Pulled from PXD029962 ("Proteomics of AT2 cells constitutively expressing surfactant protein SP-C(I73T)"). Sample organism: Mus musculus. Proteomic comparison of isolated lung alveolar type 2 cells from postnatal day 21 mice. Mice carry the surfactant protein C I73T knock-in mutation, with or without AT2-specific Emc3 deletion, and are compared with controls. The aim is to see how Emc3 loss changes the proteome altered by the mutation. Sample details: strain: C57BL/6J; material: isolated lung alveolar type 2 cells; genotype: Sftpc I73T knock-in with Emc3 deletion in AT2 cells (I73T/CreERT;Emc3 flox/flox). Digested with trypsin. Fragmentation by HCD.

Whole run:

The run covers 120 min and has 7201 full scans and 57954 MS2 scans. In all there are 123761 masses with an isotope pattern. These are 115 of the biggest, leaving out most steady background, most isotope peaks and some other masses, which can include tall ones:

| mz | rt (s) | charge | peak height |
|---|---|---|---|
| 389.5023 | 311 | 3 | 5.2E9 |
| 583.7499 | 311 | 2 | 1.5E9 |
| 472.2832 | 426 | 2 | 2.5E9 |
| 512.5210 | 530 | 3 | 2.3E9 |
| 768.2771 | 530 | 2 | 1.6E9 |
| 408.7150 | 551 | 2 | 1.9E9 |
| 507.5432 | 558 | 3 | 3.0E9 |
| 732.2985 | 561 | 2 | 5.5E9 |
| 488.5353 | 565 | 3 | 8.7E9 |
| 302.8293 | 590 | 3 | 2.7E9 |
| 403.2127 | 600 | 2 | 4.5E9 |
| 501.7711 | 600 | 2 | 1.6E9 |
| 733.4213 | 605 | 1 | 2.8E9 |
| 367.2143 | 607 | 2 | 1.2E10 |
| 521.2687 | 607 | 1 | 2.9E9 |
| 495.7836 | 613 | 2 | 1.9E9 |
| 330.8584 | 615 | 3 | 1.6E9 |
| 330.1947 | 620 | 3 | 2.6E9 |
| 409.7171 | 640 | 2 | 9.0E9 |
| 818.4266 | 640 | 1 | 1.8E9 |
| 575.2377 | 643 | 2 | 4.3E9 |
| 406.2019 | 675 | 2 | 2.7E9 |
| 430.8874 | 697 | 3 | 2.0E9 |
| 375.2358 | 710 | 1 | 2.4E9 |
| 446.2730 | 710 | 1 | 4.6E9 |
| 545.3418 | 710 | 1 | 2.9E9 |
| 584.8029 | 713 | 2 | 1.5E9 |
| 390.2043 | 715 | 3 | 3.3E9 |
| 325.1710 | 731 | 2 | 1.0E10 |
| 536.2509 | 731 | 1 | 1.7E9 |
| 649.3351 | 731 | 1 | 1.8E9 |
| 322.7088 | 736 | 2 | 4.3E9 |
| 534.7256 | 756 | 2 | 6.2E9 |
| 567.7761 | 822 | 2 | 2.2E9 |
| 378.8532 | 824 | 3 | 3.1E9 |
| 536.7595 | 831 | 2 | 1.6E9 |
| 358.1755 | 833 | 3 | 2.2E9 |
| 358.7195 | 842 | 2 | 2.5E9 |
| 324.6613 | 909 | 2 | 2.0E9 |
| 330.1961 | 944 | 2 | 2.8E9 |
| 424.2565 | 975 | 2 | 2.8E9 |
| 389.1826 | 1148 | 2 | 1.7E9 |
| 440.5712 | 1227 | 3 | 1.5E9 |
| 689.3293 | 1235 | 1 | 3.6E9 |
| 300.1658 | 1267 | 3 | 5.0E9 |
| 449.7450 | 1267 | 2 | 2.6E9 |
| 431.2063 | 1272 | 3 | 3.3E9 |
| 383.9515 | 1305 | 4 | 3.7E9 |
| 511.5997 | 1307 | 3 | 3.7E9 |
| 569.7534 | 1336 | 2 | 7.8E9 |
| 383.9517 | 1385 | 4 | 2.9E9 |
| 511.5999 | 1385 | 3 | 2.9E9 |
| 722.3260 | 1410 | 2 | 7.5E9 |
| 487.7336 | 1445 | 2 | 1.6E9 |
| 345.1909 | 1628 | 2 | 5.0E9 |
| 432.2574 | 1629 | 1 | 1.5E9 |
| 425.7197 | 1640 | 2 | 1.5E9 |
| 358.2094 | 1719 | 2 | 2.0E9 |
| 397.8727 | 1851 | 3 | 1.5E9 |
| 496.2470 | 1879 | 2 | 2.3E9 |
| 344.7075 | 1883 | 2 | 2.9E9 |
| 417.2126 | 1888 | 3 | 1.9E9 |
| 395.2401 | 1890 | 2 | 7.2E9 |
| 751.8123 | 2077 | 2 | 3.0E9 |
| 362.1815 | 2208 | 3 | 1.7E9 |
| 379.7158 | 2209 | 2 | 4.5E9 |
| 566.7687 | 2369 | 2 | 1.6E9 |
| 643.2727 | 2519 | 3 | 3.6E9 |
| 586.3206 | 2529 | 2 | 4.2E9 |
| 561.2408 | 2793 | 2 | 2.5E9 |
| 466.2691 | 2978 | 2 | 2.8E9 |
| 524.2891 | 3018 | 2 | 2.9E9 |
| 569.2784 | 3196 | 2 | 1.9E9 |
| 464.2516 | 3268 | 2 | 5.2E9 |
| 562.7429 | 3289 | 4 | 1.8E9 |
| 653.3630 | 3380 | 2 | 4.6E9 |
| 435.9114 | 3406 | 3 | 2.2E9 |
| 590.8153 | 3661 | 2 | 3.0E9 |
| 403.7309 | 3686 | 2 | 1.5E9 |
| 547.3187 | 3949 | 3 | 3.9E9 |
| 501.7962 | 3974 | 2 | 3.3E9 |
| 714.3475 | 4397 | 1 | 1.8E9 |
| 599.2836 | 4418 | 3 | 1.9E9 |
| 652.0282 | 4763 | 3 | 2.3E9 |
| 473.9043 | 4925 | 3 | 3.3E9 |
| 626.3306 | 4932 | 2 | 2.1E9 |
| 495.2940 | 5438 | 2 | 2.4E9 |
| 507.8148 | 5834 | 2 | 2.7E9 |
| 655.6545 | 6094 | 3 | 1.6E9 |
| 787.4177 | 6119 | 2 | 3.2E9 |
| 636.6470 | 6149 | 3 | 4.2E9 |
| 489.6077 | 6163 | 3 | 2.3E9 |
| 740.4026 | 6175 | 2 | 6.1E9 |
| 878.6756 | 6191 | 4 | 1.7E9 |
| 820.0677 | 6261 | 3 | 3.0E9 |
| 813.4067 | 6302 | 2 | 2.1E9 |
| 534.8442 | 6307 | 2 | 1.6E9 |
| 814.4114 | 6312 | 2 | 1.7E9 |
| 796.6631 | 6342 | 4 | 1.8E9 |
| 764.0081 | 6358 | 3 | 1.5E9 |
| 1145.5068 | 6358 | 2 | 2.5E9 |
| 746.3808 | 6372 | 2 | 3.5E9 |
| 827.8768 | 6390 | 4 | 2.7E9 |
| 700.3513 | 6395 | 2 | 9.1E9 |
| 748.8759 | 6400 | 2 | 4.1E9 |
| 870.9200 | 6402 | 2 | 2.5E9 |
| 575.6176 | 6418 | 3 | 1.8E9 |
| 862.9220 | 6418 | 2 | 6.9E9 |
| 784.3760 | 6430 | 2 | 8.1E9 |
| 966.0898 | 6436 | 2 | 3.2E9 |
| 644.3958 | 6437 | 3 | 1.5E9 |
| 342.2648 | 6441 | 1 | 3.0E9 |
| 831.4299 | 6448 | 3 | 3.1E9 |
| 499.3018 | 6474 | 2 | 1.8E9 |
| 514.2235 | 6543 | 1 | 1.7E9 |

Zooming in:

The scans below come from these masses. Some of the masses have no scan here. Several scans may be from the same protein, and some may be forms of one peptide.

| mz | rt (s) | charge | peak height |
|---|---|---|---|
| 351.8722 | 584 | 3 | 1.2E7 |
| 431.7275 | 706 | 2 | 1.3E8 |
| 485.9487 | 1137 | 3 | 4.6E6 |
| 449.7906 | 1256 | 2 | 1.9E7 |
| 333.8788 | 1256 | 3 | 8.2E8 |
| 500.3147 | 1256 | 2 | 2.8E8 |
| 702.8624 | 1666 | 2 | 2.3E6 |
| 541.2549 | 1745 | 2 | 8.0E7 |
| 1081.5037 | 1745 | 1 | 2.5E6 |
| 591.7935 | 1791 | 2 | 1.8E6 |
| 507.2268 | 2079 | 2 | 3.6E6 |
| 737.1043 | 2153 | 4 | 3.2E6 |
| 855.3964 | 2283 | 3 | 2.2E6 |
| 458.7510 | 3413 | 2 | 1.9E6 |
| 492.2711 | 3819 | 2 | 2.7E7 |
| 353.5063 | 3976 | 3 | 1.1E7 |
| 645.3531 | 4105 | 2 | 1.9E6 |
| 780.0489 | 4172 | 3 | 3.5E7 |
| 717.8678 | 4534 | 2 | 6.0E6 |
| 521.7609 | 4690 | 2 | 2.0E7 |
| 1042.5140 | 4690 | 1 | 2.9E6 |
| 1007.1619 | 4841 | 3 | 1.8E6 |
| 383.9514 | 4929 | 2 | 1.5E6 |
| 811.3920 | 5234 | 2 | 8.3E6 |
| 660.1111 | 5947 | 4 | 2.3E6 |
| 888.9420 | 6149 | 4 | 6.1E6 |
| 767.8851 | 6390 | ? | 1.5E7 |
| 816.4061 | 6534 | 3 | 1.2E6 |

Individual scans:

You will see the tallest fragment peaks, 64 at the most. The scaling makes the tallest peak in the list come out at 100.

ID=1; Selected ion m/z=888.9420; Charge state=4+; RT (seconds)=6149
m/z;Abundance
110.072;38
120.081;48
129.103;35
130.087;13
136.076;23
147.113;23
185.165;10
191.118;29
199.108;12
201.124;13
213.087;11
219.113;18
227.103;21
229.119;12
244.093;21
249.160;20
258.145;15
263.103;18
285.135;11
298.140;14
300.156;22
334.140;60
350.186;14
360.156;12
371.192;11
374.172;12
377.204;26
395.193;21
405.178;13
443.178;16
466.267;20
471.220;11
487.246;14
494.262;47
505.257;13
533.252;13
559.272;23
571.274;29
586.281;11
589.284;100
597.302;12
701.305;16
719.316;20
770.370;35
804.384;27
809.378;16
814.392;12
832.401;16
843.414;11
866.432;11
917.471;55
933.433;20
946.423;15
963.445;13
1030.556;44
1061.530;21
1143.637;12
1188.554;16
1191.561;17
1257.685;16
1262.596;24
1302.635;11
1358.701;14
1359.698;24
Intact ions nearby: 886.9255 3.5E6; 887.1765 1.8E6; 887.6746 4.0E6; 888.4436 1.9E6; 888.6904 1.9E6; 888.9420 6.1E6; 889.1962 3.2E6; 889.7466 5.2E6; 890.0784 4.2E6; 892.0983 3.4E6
Explained peaks: 147.113: y1+ +K, 559.272: y5+, 770.370: y7+ +PN, 933.433: y8+ +Y, 1061.530: y9+ +K, 1358.701: y12+ +PTV, 866.432: y15++ +PEF, 219.113: b2+ +AF, 334.140: b3+ +D, 129.103: y1-H2O+, 130.087: y1-NH3+, 597.302: b6-H2O+, 191.118: a2+, 298.140: int(PEA), 300.156: int(DLA), 374.172: int(PEF), 395.193: int(APPE), 494.262: int(PPEAV), 120.081: imm F, 136.076: imm Y, 1359.698: y12+ iso1
Best match: AFDLAPPEAVPQQKDPDPEFPTVKYPNPEEGK as its M+2 isotope
Certainty: more likely than not, 70%
Next best: AFDLAPPEAVPQ(deam)QKDPDPEFPTVKYPNPEEGK as its M+1 isotope - less likely, 10%; AFDLAPPEAVPQQ(deam)KDPDPEFPTVKYPNPEEGK as its M+1 isotope - less likely, 5%

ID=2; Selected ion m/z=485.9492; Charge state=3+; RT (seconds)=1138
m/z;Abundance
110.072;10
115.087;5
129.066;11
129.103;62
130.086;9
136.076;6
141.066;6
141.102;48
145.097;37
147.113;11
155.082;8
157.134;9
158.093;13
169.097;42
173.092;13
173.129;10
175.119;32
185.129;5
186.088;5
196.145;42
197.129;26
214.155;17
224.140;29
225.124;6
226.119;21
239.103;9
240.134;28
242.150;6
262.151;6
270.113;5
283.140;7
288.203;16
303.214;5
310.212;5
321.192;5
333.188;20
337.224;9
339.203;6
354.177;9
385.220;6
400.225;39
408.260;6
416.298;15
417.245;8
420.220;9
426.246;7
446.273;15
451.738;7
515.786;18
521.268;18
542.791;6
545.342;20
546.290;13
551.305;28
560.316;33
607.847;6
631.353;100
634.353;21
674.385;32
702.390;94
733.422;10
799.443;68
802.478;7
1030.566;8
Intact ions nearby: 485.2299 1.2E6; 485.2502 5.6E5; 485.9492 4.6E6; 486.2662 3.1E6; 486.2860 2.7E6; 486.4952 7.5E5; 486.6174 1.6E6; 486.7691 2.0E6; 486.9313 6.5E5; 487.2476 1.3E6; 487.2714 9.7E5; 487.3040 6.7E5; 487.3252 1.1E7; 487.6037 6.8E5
Explained peaks: 147.113: y1+ +K, 303.214: y2+ +R, 416.298: y3+ +L, 545.342: y4+ +E, 674.385: y5+ +E, 802.478: y6+ +K, 1030.566: y9+ +GGN, 515.786: y9++, 551.305: y10++ +A, 607.847: y11++ +I, 242.150: b2+ +QL, 129.103: y1-H2O+, 130.086: y1-NH3+, 542.791: y10-NH3++, 224.140: b2-H2O+, 225.124: b2-NH3+, 337.224: b3-H2O+, 408.260: b4-H2O+, 214.155: a2+
Best match: QLIAGGNKEELRK
Certainty: almost certain, 99%

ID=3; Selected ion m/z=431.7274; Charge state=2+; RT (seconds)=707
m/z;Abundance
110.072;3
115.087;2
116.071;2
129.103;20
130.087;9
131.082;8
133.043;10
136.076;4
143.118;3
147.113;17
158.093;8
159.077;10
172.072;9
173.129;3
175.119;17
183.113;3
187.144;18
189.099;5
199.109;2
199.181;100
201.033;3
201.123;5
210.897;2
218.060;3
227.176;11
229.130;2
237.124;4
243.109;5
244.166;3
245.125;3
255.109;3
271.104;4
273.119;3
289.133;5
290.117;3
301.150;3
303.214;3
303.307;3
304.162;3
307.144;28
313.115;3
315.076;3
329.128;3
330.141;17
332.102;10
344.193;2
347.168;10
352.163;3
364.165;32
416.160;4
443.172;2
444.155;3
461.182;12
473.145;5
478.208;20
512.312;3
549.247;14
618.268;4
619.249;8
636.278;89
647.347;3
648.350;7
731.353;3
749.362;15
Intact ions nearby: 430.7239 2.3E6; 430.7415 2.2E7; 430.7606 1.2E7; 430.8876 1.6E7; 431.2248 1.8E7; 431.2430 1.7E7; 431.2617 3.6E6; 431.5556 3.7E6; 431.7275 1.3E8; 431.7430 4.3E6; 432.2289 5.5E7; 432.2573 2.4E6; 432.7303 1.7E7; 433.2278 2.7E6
Explained peaks: 147.113: y1+ +K, 307.144: y2+ +C(cam), 364.165: y3+ +G, 478.208: y4+ +N, 549.247: y5+ +A, 636.278: y6+ +S, 749.362: y7+ +I, 227.176: b2+ +II, 129.103: y1-H2O+, 130.087: y1-NH3+, 289.133: y2-H2O+, 290.117: y2-NH3+, 461.182: y4-NH3+, 618.268: y6-H2O+, 619.249: y6-NH3+, 731.353: y7-H2O+, 199.181: a2+, 131.082: int(SA-CO), 159.077: int(SA), 172.072: int(NG), 173.129: int(IS-CO), 183.113: int(IS-H2O), 201.123: int(IS), 218.060: int(GC(cam)), 243.109: int(ANG), 255.109: int(SAN-H2O), 273.119: int(SAN), 330.141: int(SANG), 332.102: int(NGC(cam)), 133.043: imm C(cam)
Best match: IISANGC(cam)K
Certainty: almost certain, 99%

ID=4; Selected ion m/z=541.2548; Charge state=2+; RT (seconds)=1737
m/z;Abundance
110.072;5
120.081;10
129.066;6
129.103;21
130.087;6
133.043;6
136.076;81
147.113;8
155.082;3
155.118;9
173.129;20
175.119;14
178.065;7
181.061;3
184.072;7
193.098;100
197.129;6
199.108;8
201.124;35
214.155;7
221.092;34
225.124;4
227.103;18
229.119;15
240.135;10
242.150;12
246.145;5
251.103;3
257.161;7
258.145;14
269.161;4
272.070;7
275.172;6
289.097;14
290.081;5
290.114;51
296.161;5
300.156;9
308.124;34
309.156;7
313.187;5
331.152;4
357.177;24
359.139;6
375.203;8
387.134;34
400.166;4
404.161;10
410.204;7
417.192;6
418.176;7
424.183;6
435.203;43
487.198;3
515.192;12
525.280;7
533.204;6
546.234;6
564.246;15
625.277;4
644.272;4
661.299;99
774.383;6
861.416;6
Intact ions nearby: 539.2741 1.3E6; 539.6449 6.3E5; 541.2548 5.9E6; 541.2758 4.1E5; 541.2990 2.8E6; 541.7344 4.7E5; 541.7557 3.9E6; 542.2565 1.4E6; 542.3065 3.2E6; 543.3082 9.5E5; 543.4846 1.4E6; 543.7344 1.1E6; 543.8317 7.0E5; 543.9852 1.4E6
Explained peaks: 147.113: y1+ +K, 275.172: y2+ +Q, 435.203: y3+ +C(cam), 564.246: y4+ +E, 661.299: y5+ +P, 331.152: y5++, 774.383: y6+ +I, 861.416: y7+ +S, 221.092: b2+ +GY, 308.124: b3+ +S, 129.103: y1-H2O+, 130.087: y1-NH3+, 257.161: y2-H2O+, 258.145: y2-NH3+, 417.192: y3-H2O+, 418.176: y3-NH3+, 546.234: y4-H2O+, 644.272: y5-NH3+, 290.114: b3-H2O+, 193.098: a2+, 173.129: int(SI-CO), 199.108: int(PE-CO), 201.124: int(SI), 227.103: int(PE), 251.103: int(YS), 272.070: int(EC(cam)-H2O), 289.097: int(C(cam)Q), 290.081: int(EC(cam)), 387.134: int(PEC(cam)), 515.192: int(PEC(cam)Q), 133.043: imm C(cam), 136.076: imm Y
Best match: GYSIPEC(cam)QK
Certainty: almost certain, 99%

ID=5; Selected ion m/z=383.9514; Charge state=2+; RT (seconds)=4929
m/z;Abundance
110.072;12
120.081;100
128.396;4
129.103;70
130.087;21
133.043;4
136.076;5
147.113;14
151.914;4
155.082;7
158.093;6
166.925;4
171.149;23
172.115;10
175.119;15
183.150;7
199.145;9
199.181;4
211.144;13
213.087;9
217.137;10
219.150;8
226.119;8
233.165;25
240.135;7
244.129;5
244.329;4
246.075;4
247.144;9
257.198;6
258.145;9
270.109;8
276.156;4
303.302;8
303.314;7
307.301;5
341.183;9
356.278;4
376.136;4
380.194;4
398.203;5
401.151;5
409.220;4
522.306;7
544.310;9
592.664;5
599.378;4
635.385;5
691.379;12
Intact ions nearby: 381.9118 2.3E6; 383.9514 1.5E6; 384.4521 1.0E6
Explained peaks: no assignments
Best match: unassigned

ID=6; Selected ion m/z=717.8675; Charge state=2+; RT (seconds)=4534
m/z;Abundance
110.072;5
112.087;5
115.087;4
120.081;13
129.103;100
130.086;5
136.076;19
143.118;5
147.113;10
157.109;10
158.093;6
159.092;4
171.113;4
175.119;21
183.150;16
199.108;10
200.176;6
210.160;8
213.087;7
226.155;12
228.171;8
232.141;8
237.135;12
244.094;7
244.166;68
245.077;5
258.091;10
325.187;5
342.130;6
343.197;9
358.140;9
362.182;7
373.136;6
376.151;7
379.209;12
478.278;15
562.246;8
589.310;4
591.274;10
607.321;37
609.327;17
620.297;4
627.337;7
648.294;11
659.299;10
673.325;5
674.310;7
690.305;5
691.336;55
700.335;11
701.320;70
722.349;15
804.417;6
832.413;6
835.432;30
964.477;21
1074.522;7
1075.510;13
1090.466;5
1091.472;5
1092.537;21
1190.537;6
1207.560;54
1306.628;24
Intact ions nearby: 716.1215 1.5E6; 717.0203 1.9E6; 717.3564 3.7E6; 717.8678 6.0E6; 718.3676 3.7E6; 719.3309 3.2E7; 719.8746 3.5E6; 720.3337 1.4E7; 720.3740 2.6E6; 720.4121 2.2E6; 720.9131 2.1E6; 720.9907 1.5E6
Explained peaks: 175.119: y1+ +R, 232.141: y2+ +G, 379.209: y3+ +F, 478.278: y4+ +V, 607.321: y5+ +E, 722.349: y6+ +D, 835.432: y7+ +L, 964.477: y8+ +E, 1092.537: y9+ +Q, 1207.560: y10+ +D, 1306.628: y11+ +V, 228.171: b2+ +KV, 343.197: b3+ +D, 157.109: y1-H2O+, 158.093: y1-NH3+, 362.182: y3-NH3+, 589.310: y5-H2O+, 1074.522: y9-H2O+, 1075.510: y9-NH3+, 1190.537: y10-NH3+, 210.160: b2-H2O+, 325.187: b3-H2O+, 200.176: a2+, 373.136: int(DQE), 112.087: imm R-NH3, 120.081: imm F
Best match: KVDQELDEVFGR
Certainty: almost certain, 99%

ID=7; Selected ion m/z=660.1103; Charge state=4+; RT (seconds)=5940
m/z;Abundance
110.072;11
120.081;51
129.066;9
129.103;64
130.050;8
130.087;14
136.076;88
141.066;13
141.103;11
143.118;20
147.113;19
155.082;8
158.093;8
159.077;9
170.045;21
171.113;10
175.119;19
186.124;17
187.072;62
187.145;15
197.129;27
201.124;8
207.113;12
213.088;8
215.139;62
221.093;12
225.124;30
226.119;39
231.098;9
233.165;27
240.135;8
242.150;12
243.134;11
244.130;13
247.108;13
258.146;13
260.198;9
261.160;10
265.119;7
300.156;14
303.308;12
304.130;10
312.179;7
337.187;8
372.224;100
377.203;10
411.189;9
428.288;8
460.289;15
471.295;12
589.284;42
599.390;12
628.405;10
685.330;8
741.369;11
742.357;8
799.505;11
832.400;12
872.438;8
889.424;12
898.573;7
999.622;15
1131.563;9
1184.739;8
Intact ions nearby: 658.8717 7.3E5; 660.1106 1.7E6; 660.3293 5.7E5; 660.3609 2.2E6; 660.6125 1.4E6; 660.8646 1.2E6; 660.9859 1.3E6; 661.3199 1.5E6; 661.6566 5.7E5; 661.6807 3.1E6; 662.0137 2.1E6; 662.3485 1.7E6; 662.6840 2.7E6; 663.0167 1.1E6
Explained peaks: 147.113: y1+ +K, 372.224: y3+ +PQ, 471.295: y4+ +V, 599.390: y5+ +K, 799.505: y7+ +TV, 898.573: y8+ +V, 999.622: y9+ +T, 1184.739: y10+ +K(cam), 243.134: b2+ +EL, 300.156: b3+ +G, 129.103: y1-H2O+, 130.087: y1-NH3+, 258.146: y2-NH3+, 225.124: b2-H2O+, 411.189: b4-H2O+, 215.139: a2+, 428.288: int(VTVK), 136.076: imm Y
Best match: ELGEYGLQAYTEVK(cam)TVTVKVPQK
Certainty: about even, 40%
Next best: another sequence or form - about even, 60%

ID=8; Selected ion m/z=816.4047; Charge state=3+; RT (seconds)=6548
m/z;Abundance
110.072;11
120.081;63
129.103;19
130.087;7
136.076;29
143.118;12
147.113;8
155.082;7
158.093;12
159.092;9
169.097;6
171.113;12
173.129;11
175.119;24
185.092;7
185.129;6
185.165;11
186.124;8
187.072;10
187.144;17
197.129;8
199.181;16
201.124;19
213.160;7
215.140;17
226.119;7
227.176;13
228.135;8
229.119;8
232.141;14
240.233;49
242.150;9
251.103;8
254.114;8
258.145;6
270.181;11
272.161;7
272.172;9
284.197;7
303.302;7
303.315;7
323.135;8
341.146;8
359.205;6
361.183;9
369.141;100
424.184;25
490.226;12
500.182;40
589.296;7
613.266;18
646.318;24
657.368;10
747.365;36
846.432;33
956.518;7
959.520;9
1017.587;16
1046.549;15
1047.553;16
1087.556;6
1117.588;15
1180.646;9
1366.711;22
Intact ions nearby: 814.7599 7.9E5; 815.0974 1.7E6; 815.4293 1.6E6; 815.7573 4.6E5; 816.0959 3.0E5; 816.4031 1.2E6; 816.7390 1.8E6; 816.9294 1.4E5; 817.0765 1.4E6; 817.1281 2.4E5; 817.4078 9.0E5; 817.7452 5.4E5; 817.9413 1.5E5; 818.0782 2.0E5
Explained peaks: 175.119: y1+ +R, 232.141: y2+ +G, 361.183: y3+ +E, 490.226: y4+ +E, 589.296: y5+ +V, 646.318: y6+ +G, 747.365: y7+ +T, 846.432: y8+ +V, 959.520: y9+ +I, 1046.549: y10+ +S, 1117.588: y11+ +A, 254.114: b3+ +(pyro)-QAA, 369.141: b4+ +D, 500.182: b5+ +M, 613.266: b6+ +I, 158.093: y1-NH3+, 155.082: a2+, 226.119: a3+, 341.146: a4+, 173.129: int(SI-CO), 185.165: int(IV-CO), 187.072: int(AD), 199.181: int(IL-CO), 201.124: int(SI), 213.160: int(IV), 227.176: int(IL), 229.119: int(LD), 258.145: int(VTG), 272.161: int(ASI), 120.081: imm F, 1047.553: y10+ iso1
Best match: (pyro)-QAADMILLDDNFASIVTGVEEGR
Certainty: highly likely, 90%

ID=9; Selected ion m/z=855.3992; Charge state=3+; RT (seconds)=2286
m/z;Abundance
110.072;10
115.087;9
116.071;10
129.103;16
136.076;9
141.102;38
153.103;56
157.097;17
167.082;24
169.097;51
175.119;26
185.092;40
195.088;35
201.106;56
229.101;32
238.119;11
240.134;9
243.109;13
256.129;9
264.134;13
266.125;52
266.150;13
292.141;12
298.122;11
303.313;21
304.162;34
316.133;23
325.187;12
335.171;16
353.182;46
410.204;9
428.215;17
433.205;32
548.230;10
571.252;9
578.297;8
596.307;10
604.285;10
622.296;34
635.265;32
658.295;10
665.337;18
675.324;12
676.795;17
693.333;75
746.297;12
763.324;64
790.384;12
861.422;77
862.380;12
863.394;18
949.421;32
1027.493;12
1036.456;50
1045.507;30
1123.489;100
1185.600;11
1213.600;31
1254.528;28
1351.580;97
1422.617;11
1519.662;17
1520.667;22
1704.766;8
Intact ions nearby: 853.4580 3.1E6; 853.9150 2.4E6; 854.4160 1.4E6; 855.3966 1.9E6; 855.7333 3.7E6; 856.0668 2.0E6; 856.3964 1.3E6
Explained peaks: 175.119: y1+ +R, 304.162: y2+ +E, 433.205: y3+ +E, 548.230: y4+ +D, 635.265: y5+ +S, 763.324: y6+ +Q, 949.421: y8+ +SV, 1036.456: y9+ +S, 1123.489: y10+ +S, 1254.528: y11+ +M, 1351.580: y12+ +P, 1422.617: y13+ +A, 1519.662: y14+ +P, 195.088: b2+ +GH, 266.125: b3+ +A, 622.296: b7+, 693.333: b8+ +A, 790.384: b9+ +P, 861.422: b10+ +A, 1045.507: b12+ +PS, 1213.600: b14+ +PA, 746.297: y6-NH3+, 604.285: b7-H2O+, 675.324: b8-H2O+, 1027.493: b12-H2O+, 665.337: a8+, 1185.600: a14+, 141.102: int(AP-CO), 157.097: int(PS-CO), 167.082: int(PS-H2O), 169.097: int(AP), 185.092: int(PS), 201.106: int(PM-CO), 229.101: int(PM), 238.119: int(APS-H2O), 240.134: int(AAP), 256.129: int(APS), 266.150: int(PAP), 298.122: int(PMS-H2O), 316.133: int(PMS), 353.182: int(PAPS), 428.215: int(PSTAA), 571.252: int(PAPMSS), 110.072: imm H, 1520.667: y14+ iso1
Best match: GHAPSTAAPAPSPAPMSSSVQSDEER
Certainty: almost certain, 99%

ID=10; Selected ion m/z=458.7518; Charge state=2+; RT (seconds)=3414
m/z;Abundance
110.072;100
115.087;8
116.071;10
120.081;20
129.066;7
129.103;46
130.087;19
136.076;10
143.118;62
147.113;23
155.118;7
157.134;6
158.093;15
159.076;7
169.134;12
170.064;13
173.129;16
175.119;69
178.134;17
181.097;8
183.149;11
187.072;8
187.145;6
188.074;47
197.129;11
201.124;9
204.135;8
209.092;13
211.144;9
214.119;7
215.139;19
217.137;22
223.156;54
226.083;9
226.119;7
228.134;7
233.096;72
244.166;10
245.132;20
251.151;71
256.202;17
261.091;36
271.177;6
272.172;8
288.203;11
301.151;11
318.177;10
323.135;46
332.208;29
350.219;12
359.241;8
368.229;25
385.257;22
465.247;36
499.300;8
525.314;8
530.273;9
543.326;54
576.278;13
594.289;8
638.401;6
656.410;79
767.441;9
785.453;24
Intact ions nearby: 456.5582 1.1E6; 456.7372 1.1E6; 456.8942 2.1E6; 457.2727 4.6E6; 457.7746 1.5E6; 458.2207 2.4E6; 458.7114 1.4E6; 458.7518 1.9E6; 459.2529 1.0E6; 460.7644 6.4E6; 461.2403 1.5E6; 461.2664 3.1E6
Explained peaks: 175.119: y1+ +R, 288.203: y2+ +L, 385.257: y3+ +P, 543.326: y5+ +GT, 656.410: y6+ +L, 785.453: y7+ +E, 261.091: b2+ +ME, 158.093: y1-NH3+, 271.177: y2-NH3+, 368.229: y3-NH3+, 525.314: y5-H2O+, 638.401: y6-H2O+, 767.441: y7-H2O+, 233.096: a2+
Best match: MELGTPLR
Certainty: almost certain, 99%

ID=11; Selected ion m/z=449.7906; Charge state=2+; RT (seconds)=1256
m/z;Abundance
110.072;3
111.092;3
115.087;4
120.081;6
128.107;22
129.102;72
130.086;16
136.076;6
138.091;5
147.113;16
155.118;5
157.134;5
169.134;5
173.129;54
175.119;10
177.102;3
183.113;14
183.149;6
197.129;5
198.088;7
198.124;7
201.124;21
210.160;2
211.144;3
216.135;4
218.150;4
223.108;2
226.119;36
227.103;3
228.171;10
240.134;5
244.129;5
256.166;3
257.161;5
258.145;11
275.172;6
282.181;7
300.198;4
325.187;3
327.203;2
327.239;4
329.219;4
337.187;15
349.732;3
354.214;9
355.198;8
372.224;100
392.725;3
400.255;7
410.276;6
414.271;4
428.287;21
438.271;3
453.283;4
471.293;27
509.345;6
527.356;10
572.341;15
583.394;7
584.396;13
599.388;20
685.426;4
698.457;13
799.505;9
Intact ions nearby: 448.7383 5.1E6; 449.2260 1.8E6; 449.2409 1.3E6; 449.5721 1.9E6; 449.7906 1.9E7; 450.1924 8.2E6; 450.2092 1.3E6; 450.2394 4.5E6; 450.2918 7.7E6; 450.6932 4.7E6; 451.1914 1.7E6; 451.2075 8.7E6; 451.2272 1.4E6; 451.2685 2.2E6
Explained peaks: 147.113: y1+ +K, 275.172: y2+ +Q, 372.224: y3+ +P, 471.293: y4+ +V, 599.388: y5+ +K, 300.198: y5++, 698.457: y6+ +V, 349.732: y6++, 799.505: y7+ +T, 400.255: y7++, 201.124: b2+ +VT, 428.287: b4+ +VK, 527.356: b5+ +V, 129.102: y1-H2O+, 130.086: y1-NH3+, 257.161: y2-H2O+, 258.145: y2-NH3+, 354.214: y3-H2O+, 355.198: y3-NH3+, 453.283: y4-H2O+, 183.113: b2-H2O+, 282.181: b3-H2O+, 410.276: b4-H2O+, 509.345: b5-H2O+, 173.129: a2+, 169.134: int(VP-CO), 197.129: int(VP), 198.124: int(PQ-CO), 226.119: int(PQ), 228.171: int(VK), 325.187: int(VPQ), 327.239: int(VKV), 329.219: int(TVK)
Best match: VTVKVPQK
Certainty: almost certain, 99%

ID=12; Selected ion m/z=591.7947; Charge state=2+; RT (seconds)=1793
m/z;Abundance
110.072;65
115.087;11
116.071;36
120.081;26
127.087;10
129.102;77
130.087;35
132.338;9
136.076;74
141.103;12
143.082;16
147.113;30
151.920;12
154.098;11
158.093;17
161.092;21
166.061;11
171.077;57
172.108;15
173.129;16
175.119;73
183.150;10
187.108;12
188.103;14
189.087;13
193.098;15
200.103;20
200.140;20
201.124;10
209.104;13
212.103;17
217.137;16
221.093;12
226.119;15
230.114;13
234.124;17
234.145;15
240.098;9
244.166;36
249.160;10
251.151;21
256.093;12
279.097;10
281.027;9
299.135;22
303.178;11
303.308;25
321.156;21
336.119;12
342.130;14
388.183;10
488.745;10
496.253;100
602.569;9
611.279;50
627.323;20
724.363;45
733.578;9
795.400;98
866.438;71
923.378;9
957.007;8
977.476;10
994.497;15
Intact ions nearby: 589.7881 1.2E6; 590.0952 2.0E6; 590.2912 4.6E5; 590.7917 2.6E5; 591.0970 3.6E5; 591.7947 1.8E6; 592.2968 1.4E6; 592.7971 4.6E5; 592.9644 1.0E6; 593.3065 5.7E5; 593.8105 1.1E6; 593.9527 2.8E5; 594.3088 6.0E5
Explained peaks: 175.119: y1+ +R, 496.253: y4+ +SAY, 611.279: y5+ +D, 724.363: y6+ +L, 795.400: y7+ +A, 866.438: y8+ +A, 994.497: y9+ +Q, 189.087: b2+ +ST, 388.183: b4+ +QA, 158.093: y1-NH3+, 321.156: y2-NH3+, 977.476: y9-NH3+, 488.745: y9-H2O++, 171.077: b2-H2O+, 299.135: b3-H2O+, 161.092: a2+, 115.087: int(AA-CO), 143.082: int(AA), 172.108: int(QA-CO), 200.103: int(QA), 212.103: int(TQ-H2O), 230.114: int(TQ), 136.076: imm Y
Best match: STQAALDSAYR
Certainty: almost certain, 99%

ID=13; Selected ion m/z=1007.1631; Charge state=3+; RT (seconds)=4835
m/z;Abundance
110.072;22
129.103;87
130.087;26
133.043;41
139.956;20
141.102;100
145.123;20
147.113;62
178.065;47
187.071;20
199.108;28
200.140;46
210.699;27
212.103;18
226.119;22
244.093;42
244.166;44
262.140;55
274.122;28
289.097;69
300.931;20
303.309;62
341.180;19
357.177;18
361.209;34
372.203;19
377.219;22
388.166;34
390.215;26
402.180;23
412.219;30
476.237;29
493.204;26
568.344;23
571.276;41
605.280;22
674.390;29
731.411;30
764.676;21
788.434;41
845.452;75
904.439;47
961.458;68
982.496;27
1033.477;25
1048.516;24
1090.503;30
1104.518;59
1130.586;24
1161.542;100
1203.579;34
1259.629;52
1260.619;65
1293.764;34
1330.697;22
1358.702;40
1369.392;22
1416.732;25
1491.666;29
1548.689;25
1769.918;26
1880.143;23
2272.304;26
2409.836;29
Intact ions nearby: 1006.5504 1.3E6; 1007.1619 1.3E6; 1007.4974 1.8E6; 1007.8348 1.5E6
Explained peaks: 147.113: y1+ +K, 262.140: y2+ +D, 361.209: y3+ +V, 476.237: y4+ +D, 605.280: y5+ +E, 904.439: y7+ +NK(cam), 961.458: y8+ +G, 1090.503: y9+ +E, 1161.542: y10+ +A, 1260.619: y11+ +V, 1548.689: y13+ +C(cam)Q, 377.219: b3+ +KTF, 674.390: b6+ +PTV, 788.434: b7+ +N, 1130.586: b11+, 1259.629: b12+ +E, 1358.702: b13+ +V, 129.103: y1-H2O+, 130.087: y1-NH3+, 1330.697: a13+, 357.177: int(VAEG), 388.166: int(C(cam)QV), 402.180: int(IC(cam)Q), 412.219: int(PTVN), 571.276: int(PSTGEV), 133.043: imm C(cam)
Best match: KTFPTVNPSTGEVIC(cam)QVAEGNK(cam)EDVDK
Certainty: more likely than not, 65%
Next best: another sequence or form - less likely, 35%

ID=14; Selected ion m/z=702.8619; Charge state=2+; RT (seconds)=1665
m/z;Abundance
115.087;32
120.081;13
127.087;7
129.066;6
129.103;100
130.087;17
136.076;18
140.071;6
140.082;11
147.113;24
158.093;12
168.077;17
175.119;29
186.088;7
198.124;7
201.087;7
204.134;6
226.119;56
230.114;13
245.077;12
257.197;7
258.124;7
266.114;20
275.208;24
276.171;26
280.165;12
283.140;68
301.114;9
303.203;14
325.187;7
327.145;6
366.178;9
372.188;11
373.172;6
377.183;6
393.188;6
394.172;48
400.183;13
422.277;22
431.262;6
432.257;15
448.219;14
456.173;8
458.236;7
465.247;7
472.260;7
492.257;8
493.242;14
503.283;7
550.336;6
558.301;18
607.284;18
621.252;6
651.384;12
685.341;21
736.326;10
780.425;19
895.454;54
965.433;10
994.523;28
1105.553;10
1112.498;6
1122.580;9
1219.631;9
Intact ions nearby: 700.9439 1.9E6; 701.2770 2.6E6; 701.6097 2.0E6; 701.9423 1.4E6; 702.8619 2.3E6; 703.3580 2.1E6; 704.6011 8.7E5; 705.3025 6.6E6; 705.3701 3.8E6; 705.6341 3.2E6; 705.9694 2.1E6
Explained peaks: 147.113: y1+ +K, 275.208: y2+ +K, 422.277: y3+ +F, 550.336: y4+ +Q, 651.384: y5+ +T, 780.425: y6+ +E, 895.454: y7+ +D, 994.523: y8+ +V, 1122.580: y9+ +Q, 1219.631: y10+ +P, 186.088: b2+ +QG, 283.140: b3+ +P, 129.103: y1-H2O+, 130.087: y1-NH3+, 257.197: y2-H2O+, 1105.553: y9-NH3+, 168.077: b2-H2O+, 266.114: b3-NH3+, 393.188: b4-H2O+, 394.172: b4-NH3+, 492.257: b5-H2O+, 493.242: b5-NH3+, 607.284: b6-H2O+, 736.326: b7-H2O+, 965.433: b9-H2O+, 1112.498: b10-H2O+, 158.093: a2+, 198.124: int(PQ-CO), 226.119: int(PQ), 230.114: int(TQ), 245.077: int(DE), 276.171: int(FK), 325.187: int(PQV), 377.183: int(TQF), 120.081: imm F
Best match: QGPQVDETQFKK
Certainty: almost certain, 99%

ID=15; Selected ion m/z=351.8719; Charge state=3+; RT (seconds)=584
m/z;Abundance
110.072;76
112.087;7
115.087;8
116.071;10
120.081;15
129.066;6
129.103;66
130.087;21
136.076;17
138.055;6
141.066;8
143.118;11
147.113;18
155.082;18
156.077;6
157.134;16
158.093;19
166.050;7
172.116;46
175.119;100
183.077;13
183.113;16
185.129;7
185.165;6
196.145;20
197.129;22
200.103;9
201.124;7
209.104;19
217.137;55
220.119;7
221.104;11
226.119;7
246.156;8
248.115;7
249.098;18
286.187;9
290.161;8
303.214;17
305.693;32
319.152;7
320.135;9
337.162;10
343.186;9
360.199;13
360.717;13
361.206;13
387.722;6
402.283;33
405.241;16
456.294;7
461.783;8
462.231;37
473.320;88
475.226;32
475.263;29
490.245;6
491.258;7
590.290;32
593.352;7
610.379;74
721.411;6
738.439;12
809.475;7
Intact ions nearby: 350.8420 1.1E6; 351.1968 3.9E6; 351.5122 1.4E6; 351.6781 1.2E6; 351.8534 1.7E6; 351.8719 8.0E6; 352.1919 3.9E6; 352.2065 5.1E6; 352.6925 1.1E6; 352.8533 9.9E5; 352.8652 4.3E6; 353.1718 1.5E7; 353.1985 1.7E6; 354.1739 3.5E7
Explained peaks: 175.119: y1+ +R, 303.214: y2+ +K, 402.283: y3+ +V, 473.320: y4+ +A, 610.379: y5+ +H, 305.693: y5++, 738.439: y6+ +Q, 809.475: y7+ +A, 405.241: y7++, 461.783: y8++ +L, 158.093: y1-NH3+, 286.187: y2-NH3+, 456.294: y4-NH3+, 593.352: y5-NH3+, 721.411: y6-NH3+, 361.206: y6-NH3++, 217.137: a2+, 157.134: int(LA-CO), 185.129: int(LA), 200.103: int(AQ), 209.104: int(HA), 337.162: int(AQH), 110.072: imm H, 112.087: imm R-NH3
Best match: MLAQHAVKR
Certainty: almost certain, 99%

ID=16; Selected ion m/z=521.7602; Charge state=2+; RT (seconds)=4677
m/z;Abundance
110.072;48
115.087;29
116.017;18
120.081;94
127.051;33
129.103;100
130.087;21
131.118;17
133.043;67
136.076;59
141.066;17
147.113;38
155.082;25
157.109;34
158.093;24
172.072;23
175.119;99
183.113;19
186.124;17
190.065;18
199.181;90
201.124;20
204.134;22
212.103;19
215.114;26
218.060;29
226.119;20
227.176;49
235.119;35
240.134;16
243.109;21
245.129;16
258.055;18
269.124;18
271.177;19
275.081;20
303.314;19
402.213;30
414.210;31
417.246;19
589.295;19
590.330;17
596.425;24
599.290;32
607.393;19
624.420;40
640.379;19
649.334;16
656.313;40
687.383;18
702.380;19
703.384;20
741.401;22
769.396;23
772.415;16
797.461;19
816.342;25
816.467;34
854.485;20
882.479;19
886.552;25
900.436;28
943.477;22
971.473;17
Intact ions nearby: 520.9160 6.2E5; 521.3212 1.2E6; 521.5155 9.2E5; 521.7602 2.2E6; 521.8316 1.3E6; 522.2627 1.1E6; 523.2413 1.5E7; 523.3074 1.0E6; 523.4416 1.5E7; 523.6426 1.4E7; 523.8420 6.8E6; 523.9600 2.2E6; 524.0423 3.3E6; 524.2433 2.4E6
Explained peaks: 175.119: y1+ +R, 414.210: y4+ +AAD(-h2o), 599.290: y7+ +GGA, 656.313: y8+ +G, 816.342: y9+ +C(cam), 227.176: b2+ +LL, 157.109: y1-H2O+, 158.093: y1-NH3+, 199.181: a2+, 172.072: int(GGG), 243.109: int(GGGA), 275.081: int(C(cam)GG), 133.043: imm C(cam)
Best match: LLC(cam)GGGAAAD(-h2o)R
Certainty: highly likely, 85%
Next best: another sequence or form - less likely, 15%

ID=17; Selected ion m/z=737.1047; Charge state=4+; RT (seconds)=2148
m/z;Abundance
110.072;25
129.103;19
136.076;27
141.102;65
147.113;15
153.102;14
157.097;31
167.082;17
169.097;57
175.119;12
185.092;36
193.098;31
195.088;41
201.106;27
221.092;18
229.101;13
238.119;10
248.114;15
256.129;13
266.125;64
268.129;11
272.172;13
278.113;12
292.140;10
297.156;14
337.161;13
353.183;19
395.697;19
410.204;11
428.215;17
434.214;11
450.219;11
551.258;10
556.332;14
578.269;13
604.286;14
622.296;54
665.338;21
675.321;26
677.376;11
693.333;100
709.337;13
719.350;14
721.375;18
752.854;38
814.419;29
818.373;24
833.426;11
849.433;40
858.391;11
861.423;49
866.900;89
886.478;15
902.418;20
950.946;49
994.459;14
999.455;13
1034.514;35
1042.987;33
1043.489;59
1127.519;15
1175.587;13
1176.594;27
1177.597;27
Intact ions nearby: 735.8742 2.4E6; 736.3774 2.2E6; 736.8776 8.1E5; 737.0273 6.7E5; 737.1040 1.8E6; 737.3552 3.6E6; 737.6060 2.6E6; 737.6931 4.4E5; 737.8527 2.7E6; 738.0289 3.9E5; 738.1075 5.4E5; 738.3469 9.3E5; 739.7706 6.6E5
Compared with scan 9, this peptide measures about 381.21 Da heavier. Recurring here: scan 9's b2+, b3+, b7+, b8+, b10+ and y1+. Moved by the same mass: that scan's y3+ to 814.419 (y6+ here).
Explained peaks: 175.119: y1+ +R, 272.172: y2+ +P, 556.332: y4+ +RQ, 814.419: y6+ +EE, 709.337: y12++, 752.854: y13++ +S, 818.373: y14++ +M, 866.900: y15++ +P, 578.269: y15+++, 902.418: y16++ +A, 950.946: y17++ +P, 994.459: y18++ +S, 1042.987: y19++ +P, 195.088: b2+ +GH, 266.125: b3+ +A, 551.258: b6+ +PST, 622.296: b7+ +A, 693.333: b8+ +A, 395.697: b9++ +P, 861.423: b10+ +A, 999.455: y8-NH3+, 1127.519: y9-NH3+, 858.391: y15-NH3++, 248.114: b3-H2O+, 604.286: b7-H2O+, 675.321: b8-H2O+, 665.338: a8+, 833.426: a10+, 141.102: int(AP-CO), 157.097: int(PS-CO), 167.082: int(PS-H2O), 169.097: int(AP), 185.092: int(PS), 201.106: int(PM-CO), 229.101: int(PM), 238.119: int(APS-H2O), 256.129: int(APS), 353.183: int(PAPS), 428.215: int(PSTAA), 110.072: imm H, 1043.489: y19++ iso1
Best match: GHAPSTAAPAPSPAPMSSSVQSDEERQPR
Certainty: almost certain, 99%

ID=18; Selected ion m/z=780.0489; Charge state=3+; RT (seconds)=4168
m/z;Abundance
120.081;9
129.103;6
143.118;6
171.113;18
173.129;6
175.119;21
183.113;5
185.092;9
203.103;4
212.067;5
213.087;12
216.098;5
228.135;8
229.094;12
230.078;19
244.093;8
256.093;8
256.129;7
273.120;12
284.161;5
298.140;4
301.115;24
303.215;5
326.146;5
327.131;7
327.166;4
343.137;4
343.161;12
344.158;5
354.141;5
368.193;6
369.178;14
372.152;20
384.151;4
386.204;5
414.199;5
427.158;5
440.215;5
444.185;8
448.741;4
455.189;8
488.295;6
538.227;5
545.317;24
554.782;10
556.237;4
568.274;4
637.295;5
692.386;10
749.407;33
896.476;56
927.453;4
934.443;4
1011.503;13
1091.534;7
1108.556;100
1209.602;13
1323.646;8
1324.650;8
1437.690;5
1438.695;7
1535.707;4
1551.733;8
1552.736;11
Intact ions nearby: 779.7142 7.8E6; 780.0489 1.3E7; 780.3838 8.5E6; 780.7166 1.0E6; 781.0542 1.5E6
Explained peaks: 175.119: y1+ +R, 303.215: y2+ +K, 488.295: y4+ +GQ, 545.317: y5+ +G, 692.386: y6+ +F, 749.407: y7+ +G, 896.476: y8+ +F, 448.741: y8++, 1011.503: y9+ +D, 1108.556: y10+ +P, 554.782: y10++, 1209.602: y11+ +T, 1323.646: y12+ +N, 1437.690: y13+ +N, 1551.733: y14+ +N, 171.113: b2+ +IG, 228.135: b3+ +G, 343.161: b4+ +D, 414.199: b5+ +A, 1091.534: y10-NH3+, 568.274: b7-H2O+, 143.118: a2+, 386.204: a5+, 185.092: int(PD-CO), 203.103: int(TT), 213.087: int(PD), 216.098: int(NT), 229.094: int(NN), 230.078: int(GGD), 244.093: int(GDA), 301.115: int(GGDA), 343.137: int(NNN), 444.185: int(NNNT), 120.081: imm F, 1324.650: y12+ iso1, 1438.695: y13+ iso1, 1552.736: y14+ iso1
Best match: IGGDAATTVNNNTPDFGFGGQKR as its M+1 isotope
Certainty: highly likely, 90%

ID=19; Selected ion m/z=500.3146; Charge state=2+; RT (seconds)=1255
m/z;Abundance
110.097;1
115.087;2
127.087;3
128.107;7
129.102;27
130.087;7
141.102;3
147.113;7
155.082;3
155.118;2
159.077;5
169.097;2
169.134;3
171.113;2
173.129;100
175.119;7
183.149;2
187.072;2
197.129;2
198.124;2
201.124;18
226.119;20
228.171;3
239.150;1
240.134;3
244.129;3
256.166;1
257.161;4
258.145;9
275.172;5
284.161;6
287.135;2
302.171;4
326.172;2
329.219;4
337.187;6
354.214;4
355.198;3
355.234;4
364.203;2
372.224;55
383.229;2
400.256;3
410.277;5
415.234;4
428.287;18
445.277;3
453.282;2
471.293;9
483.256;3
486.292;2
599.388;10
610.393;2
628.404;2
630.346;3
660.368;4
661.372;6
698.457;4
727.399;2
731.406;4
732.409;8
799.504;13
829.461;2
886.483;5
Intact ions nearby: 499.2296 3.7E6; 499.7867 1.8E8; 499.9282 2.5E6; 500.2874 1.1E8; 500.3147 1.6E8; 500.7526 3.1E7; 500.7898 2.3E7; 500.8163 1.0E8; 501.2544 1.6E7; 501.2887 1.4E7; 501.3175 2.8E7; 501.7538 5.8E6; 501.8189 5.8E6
Against scan 11, this peptide measures about 101.05 Da heavier. The peaks in common include scan 11's y1+, y2+, y3+, y4+, y5+, y6+, y7+ and y7++. Moved by the same mass: scan 11's b2+ to 302.171 (b3+ here), b5+ to 628.404 (b6+ here).
Explained peaks: 147.113: y1+ +K, 275.172: y2+ +Q, 372.224: y3+ +P, 471.293: y4+ +V, 599.388: y5+ +K, 698.457: y6+ +V, 799.504: y7+ +T, 400.256: y7++, 201.124: b2+ +TV, 302.171: b3+ +T, 628.404: b6+ +VKV, 129.102: y1-H2O+, 130.087: y1-NH3+, 257.161: y2-H2O+, 258.145: y2-NH3+, 354.214: y3-H2O+, 355.198: y3-NH3+, 453.282: y4-H2O+, 284.161: b3-H2O+, 383.229: b4-H2O+, 256.166: b5-H2O++, 610.393: b6-H2O+, 173.129: a2+, 169.134: int(VP-CO), 197.129: int(VP), 198.124: int(PQ-CO), 226.119: int(PQ), 228.171: int(VK), 329.219: int(TVK), 428.287: int(VTVK)
Best match: TVTVKVPQK
Certainty: almost certain, 99%

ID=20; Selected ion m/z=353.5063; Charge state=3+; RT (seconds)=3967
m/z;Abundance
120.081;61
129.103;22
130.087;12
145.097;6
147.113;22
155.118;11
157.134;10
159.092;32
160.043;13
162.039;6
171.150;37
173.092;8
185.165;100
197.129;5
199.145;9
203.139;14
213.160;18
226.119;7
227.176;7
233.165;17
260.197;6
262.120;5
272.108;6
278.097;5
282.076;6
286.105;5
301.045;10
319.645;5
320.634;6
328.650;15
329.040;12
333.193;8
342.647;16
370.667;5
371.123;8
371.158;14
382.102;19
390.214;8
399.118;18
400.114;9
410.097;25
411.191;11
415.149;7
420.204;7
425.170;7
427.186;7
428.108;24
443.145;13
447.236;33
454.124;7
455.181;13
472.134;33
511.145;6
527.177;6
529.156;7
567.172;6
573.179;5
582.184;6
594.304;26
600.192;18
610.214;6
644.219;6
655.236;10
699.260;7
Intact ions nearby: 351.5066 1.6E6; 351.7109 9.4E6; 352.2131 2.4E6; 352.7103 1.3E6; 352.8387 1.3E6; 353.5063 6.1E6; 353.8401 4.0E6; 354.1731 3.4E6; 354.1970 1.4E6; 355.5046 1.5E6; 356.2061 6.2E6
Explained peaks: 147.113: y1+ +K, 333.193: y2+ +W, 390.214: y3+ +G, 447.236: y4+ +G, 129.103: y1-H2O+, 130.087: y1-NH3+, 159.092: imm W
Best match: GGAGPGGTGGGWK
Certainty: highly likely, 90%

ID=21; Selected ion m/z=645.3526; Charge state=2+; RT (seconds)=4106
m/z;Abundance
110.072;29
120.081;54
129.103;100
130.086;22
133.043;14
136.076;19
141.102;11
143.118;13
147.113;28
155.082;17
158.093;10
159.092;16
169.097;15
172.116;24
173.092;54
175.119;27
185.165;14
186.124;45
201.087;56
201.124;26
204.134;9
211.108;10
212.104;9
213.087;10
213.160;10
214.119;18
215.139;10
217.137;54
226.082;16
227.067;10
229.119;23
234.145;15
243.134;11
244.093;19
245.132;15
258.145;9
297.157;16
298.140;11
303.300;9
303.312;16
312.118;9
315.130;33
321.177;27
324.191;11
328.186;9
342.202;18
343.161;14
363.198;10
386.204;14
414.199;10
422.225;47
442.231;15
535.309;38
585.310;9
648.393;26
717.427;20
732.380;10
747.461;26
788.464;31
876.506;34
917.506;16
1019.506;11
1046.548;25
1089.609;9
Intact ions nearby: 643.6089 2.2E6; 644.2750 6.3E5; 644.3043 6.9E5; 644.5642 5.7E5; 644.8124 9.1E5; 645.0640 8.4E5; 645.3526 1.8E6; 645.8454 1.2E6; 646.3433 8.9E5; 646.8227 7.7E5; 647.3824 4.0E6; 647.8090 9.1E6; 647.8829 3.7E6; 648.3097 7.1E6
Explained peaks: 147.113: y1+ +K, 234.145: y2+ +S, 321.177: y3+ +S, 422.225: y4+ +T, 535.309: y5+ +L, 648.393: y6+ +I, 747.461: y7+ +V, 876.506: y8+ +E, 1089.609: y10+ +NV, 201.087: b2+ +AE, 315.130: b3+ +N, 414.199: b4+ +V, 129.103: y1-H2O+, 130.086: y1-NH3+, 173.092: a2+, 386.204: a4+, 324.191: int(EVI-H2O), 328.186: int(VEV), 342.202: int(EVI), 343.161: int(ENV), 442.231: int(NVEV)
Best match: AENVEVILTSSK
Certainty: almost certain, 99%

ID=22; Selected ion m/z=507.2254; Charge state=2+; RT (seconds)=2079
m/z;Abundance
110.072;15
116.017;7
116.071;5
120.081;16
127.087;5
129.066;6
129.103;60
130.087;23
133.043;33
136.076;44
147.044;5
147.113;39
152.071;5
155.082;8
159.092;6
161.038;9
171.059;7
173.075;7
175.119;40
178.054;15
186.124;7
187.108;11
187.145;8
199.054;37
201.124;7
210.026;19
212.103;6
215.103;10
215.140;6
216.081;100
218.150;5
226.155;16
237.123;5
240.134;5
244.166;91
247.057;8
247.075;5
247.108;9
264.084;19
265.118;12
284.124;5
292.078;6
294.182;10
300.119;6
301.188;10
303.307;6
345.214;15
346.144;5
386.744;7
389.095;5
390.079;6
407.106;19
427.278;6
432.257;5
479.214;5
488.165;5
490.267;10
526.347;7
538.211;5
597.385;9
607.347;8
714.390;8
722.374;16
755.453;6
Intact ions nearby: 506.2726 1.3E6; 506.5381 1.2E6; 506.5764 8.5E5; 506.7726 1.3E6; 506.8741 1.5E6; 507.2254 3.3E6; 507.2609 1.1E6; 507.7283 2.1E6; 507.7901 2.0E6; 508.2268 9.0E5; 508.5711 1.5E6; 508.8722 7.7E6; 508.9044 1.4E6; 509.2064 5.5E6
Explained peaks: 147.113: y1+ +K, 244.166: y2+ +P, 345.214: y3+ +T, 607.347: y5+ +VY, 722.374: y6+ +D, 292.078: b2+ +C(cam)M, 407.106: b3+ +D, 129.103: y1-H2O+, 130.087: y1-NH3+, 226.155: y2-H2O+, 490.267: y4-H2O+, 389.095: b3-H2O+, 488.165: b4-H2O+, 133.043: a1+, 264.084: a2+, 346.144: int(MDV), 479.214: int(DVYT), 136.076: imm Y
Best match: C(cam)MDVYTPK
Certainty: almost certain, 99%

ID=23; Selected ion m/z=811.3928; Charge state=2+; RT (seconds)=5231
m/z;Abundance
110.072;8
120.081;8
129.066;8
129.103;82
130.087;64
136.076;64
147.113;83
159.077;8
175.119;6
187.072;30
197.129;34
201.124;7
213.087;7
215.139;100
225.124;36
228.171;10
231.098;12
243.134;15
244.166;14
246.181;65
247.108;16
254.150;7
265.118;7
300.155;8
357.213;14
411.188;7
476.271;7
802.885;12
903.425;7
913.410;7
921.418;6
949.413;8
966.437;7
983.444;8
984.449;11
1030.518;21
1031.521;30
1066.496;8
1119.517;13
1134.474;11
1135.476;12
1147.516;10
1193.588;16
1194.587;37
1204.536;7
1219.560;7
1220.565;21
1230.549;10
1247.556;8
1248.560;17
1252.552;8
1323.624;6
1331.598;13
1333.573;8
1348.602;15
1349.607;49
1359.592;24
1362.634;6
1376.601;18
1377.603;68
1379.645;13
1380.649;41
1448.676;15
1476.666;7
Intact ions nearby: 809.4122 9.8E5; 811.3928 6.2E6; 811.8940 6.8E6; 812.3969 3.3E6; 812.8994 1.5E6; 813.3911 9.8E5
Explained peaks: no assignments
Best match: none found

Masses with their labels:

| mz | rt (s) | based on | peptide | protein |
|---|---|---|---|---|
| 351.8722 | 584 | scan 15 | MLAQHAVKR | Rpn2 |
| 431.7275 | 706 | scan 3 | IISANGC(cam)K | Atp1a1 |
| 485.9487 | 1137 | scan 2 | QLIAGGNKEELRK | Pgm2 |
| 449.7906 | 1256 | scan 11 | VTVKVPQK | Aldh2 |
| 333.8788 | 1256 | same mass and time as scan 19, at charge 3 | TVTVKVPQK | Aldh2 |
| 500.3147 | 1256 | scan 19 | TVTVKVPQK | Aldh2 |
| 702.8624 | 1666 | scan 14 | QGPQVDETQFKK | Aldh2 |
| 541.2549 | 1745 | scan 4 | GYSIPEC(cam)QK | Cs |
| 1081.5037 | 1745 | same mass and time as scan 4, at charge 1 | GYSIPEC(cam)QK | Cs |
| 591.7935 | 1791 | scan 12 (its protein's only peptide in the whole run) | STQAALDSAYR | Tmf1 (rests on one peptide) |
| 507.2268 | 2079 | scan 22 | C(cam)MDVYTPK | Csnk2b |
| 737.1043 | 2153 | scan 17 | GHAPSTAAPAPSPAPMSSSVQSDEERQPR | Tmem163 |
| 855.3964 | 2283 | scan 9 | GHAPSTAAPAPSPAPMSSSVQSDEER | Tmem163 |
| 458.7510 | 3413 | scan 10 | MELGTPLR | Srrm2 |
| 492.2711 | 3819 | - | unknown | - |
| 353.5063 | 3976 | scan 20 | GGAGPGGTGGGWK | Glg1 |
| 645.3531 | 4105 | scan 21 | AENVEVILTSSK | Cyp4v2 |
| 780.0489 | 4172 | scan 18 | IGGDAATTVNNNTPDFGFGGQKR as its M+1 isotope | Khsrp |
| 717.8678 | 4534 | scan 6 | KVDQELDEVFGR | Cyp4v2 |
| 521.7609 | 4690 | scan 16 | LLC(cam)GGGAAAD(-h2o)R | Aldh2 |
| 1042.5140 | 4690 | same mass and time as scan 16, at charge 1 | LLC(cam)GGGAAAD(-h2o)R | Aldh2 |
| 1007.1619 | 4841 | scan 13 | KTFPTVNPSTGEVIC(cam)QVAEGNK(cam)EDVDK (uncertain) | Aldh2, if the peptide is right |
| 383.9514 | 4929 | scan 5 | unknown | - |
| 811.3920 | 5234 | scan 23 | unknown | - |
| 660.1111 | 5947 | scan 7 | ELGEYGLQAYTEVK(cam)TVTVKVPQK (only a guess) | Aldh2, if the peptide is right |
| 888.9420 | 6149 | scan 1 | AFDLAPPEAVPQQKDPDPEFPTVKYPNPEEGK as its M+2 isotope (uncertain) | Pgm2 |
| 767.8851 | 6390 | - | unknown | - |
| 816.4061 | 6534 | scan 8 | (pyro)-QAADMILLDDNFASIVTGVEEGR | Atp1a1 (or a close relative) |

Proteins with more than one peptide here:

- Scans 1 and 2: 2 peptides of Phosphopentomutase (Pgm2, Q7TSV4). These scans cover residues 45-57 and 277-308 of its 620 residues.
- Scans 3 and 8: 2 peptides of Sodium/potassium-transporting ATPase subunit alpha-1 (Atp1a1, Q8VDN2). These scans cover residues 205-212 and 744-766 of its 1023 residues. 1 of the peptides could also come from a close relative.
- Scans 6 and 21: 2 peptides of Cytochrome P450 4V2 (Cyp4v2, Q9DBW0). These scans cover residues 105-116 and 354-365 of its 525 residues.
- Scans 9 and 17: 2 peptides of Transmembrane protein 163 (Tmem163, Q8C996). These scans cover residues 24-52 of its 288 residues.
- Scans 11, 14, 16 and 19: 4 peptides of Aldehyde dehydrogenase, mitochondrial (Aldh2, P47738). These scans cover residues 360-371, 386-396 and 509-517 of its 519 residues. Scans 7 and 13 may belong here too.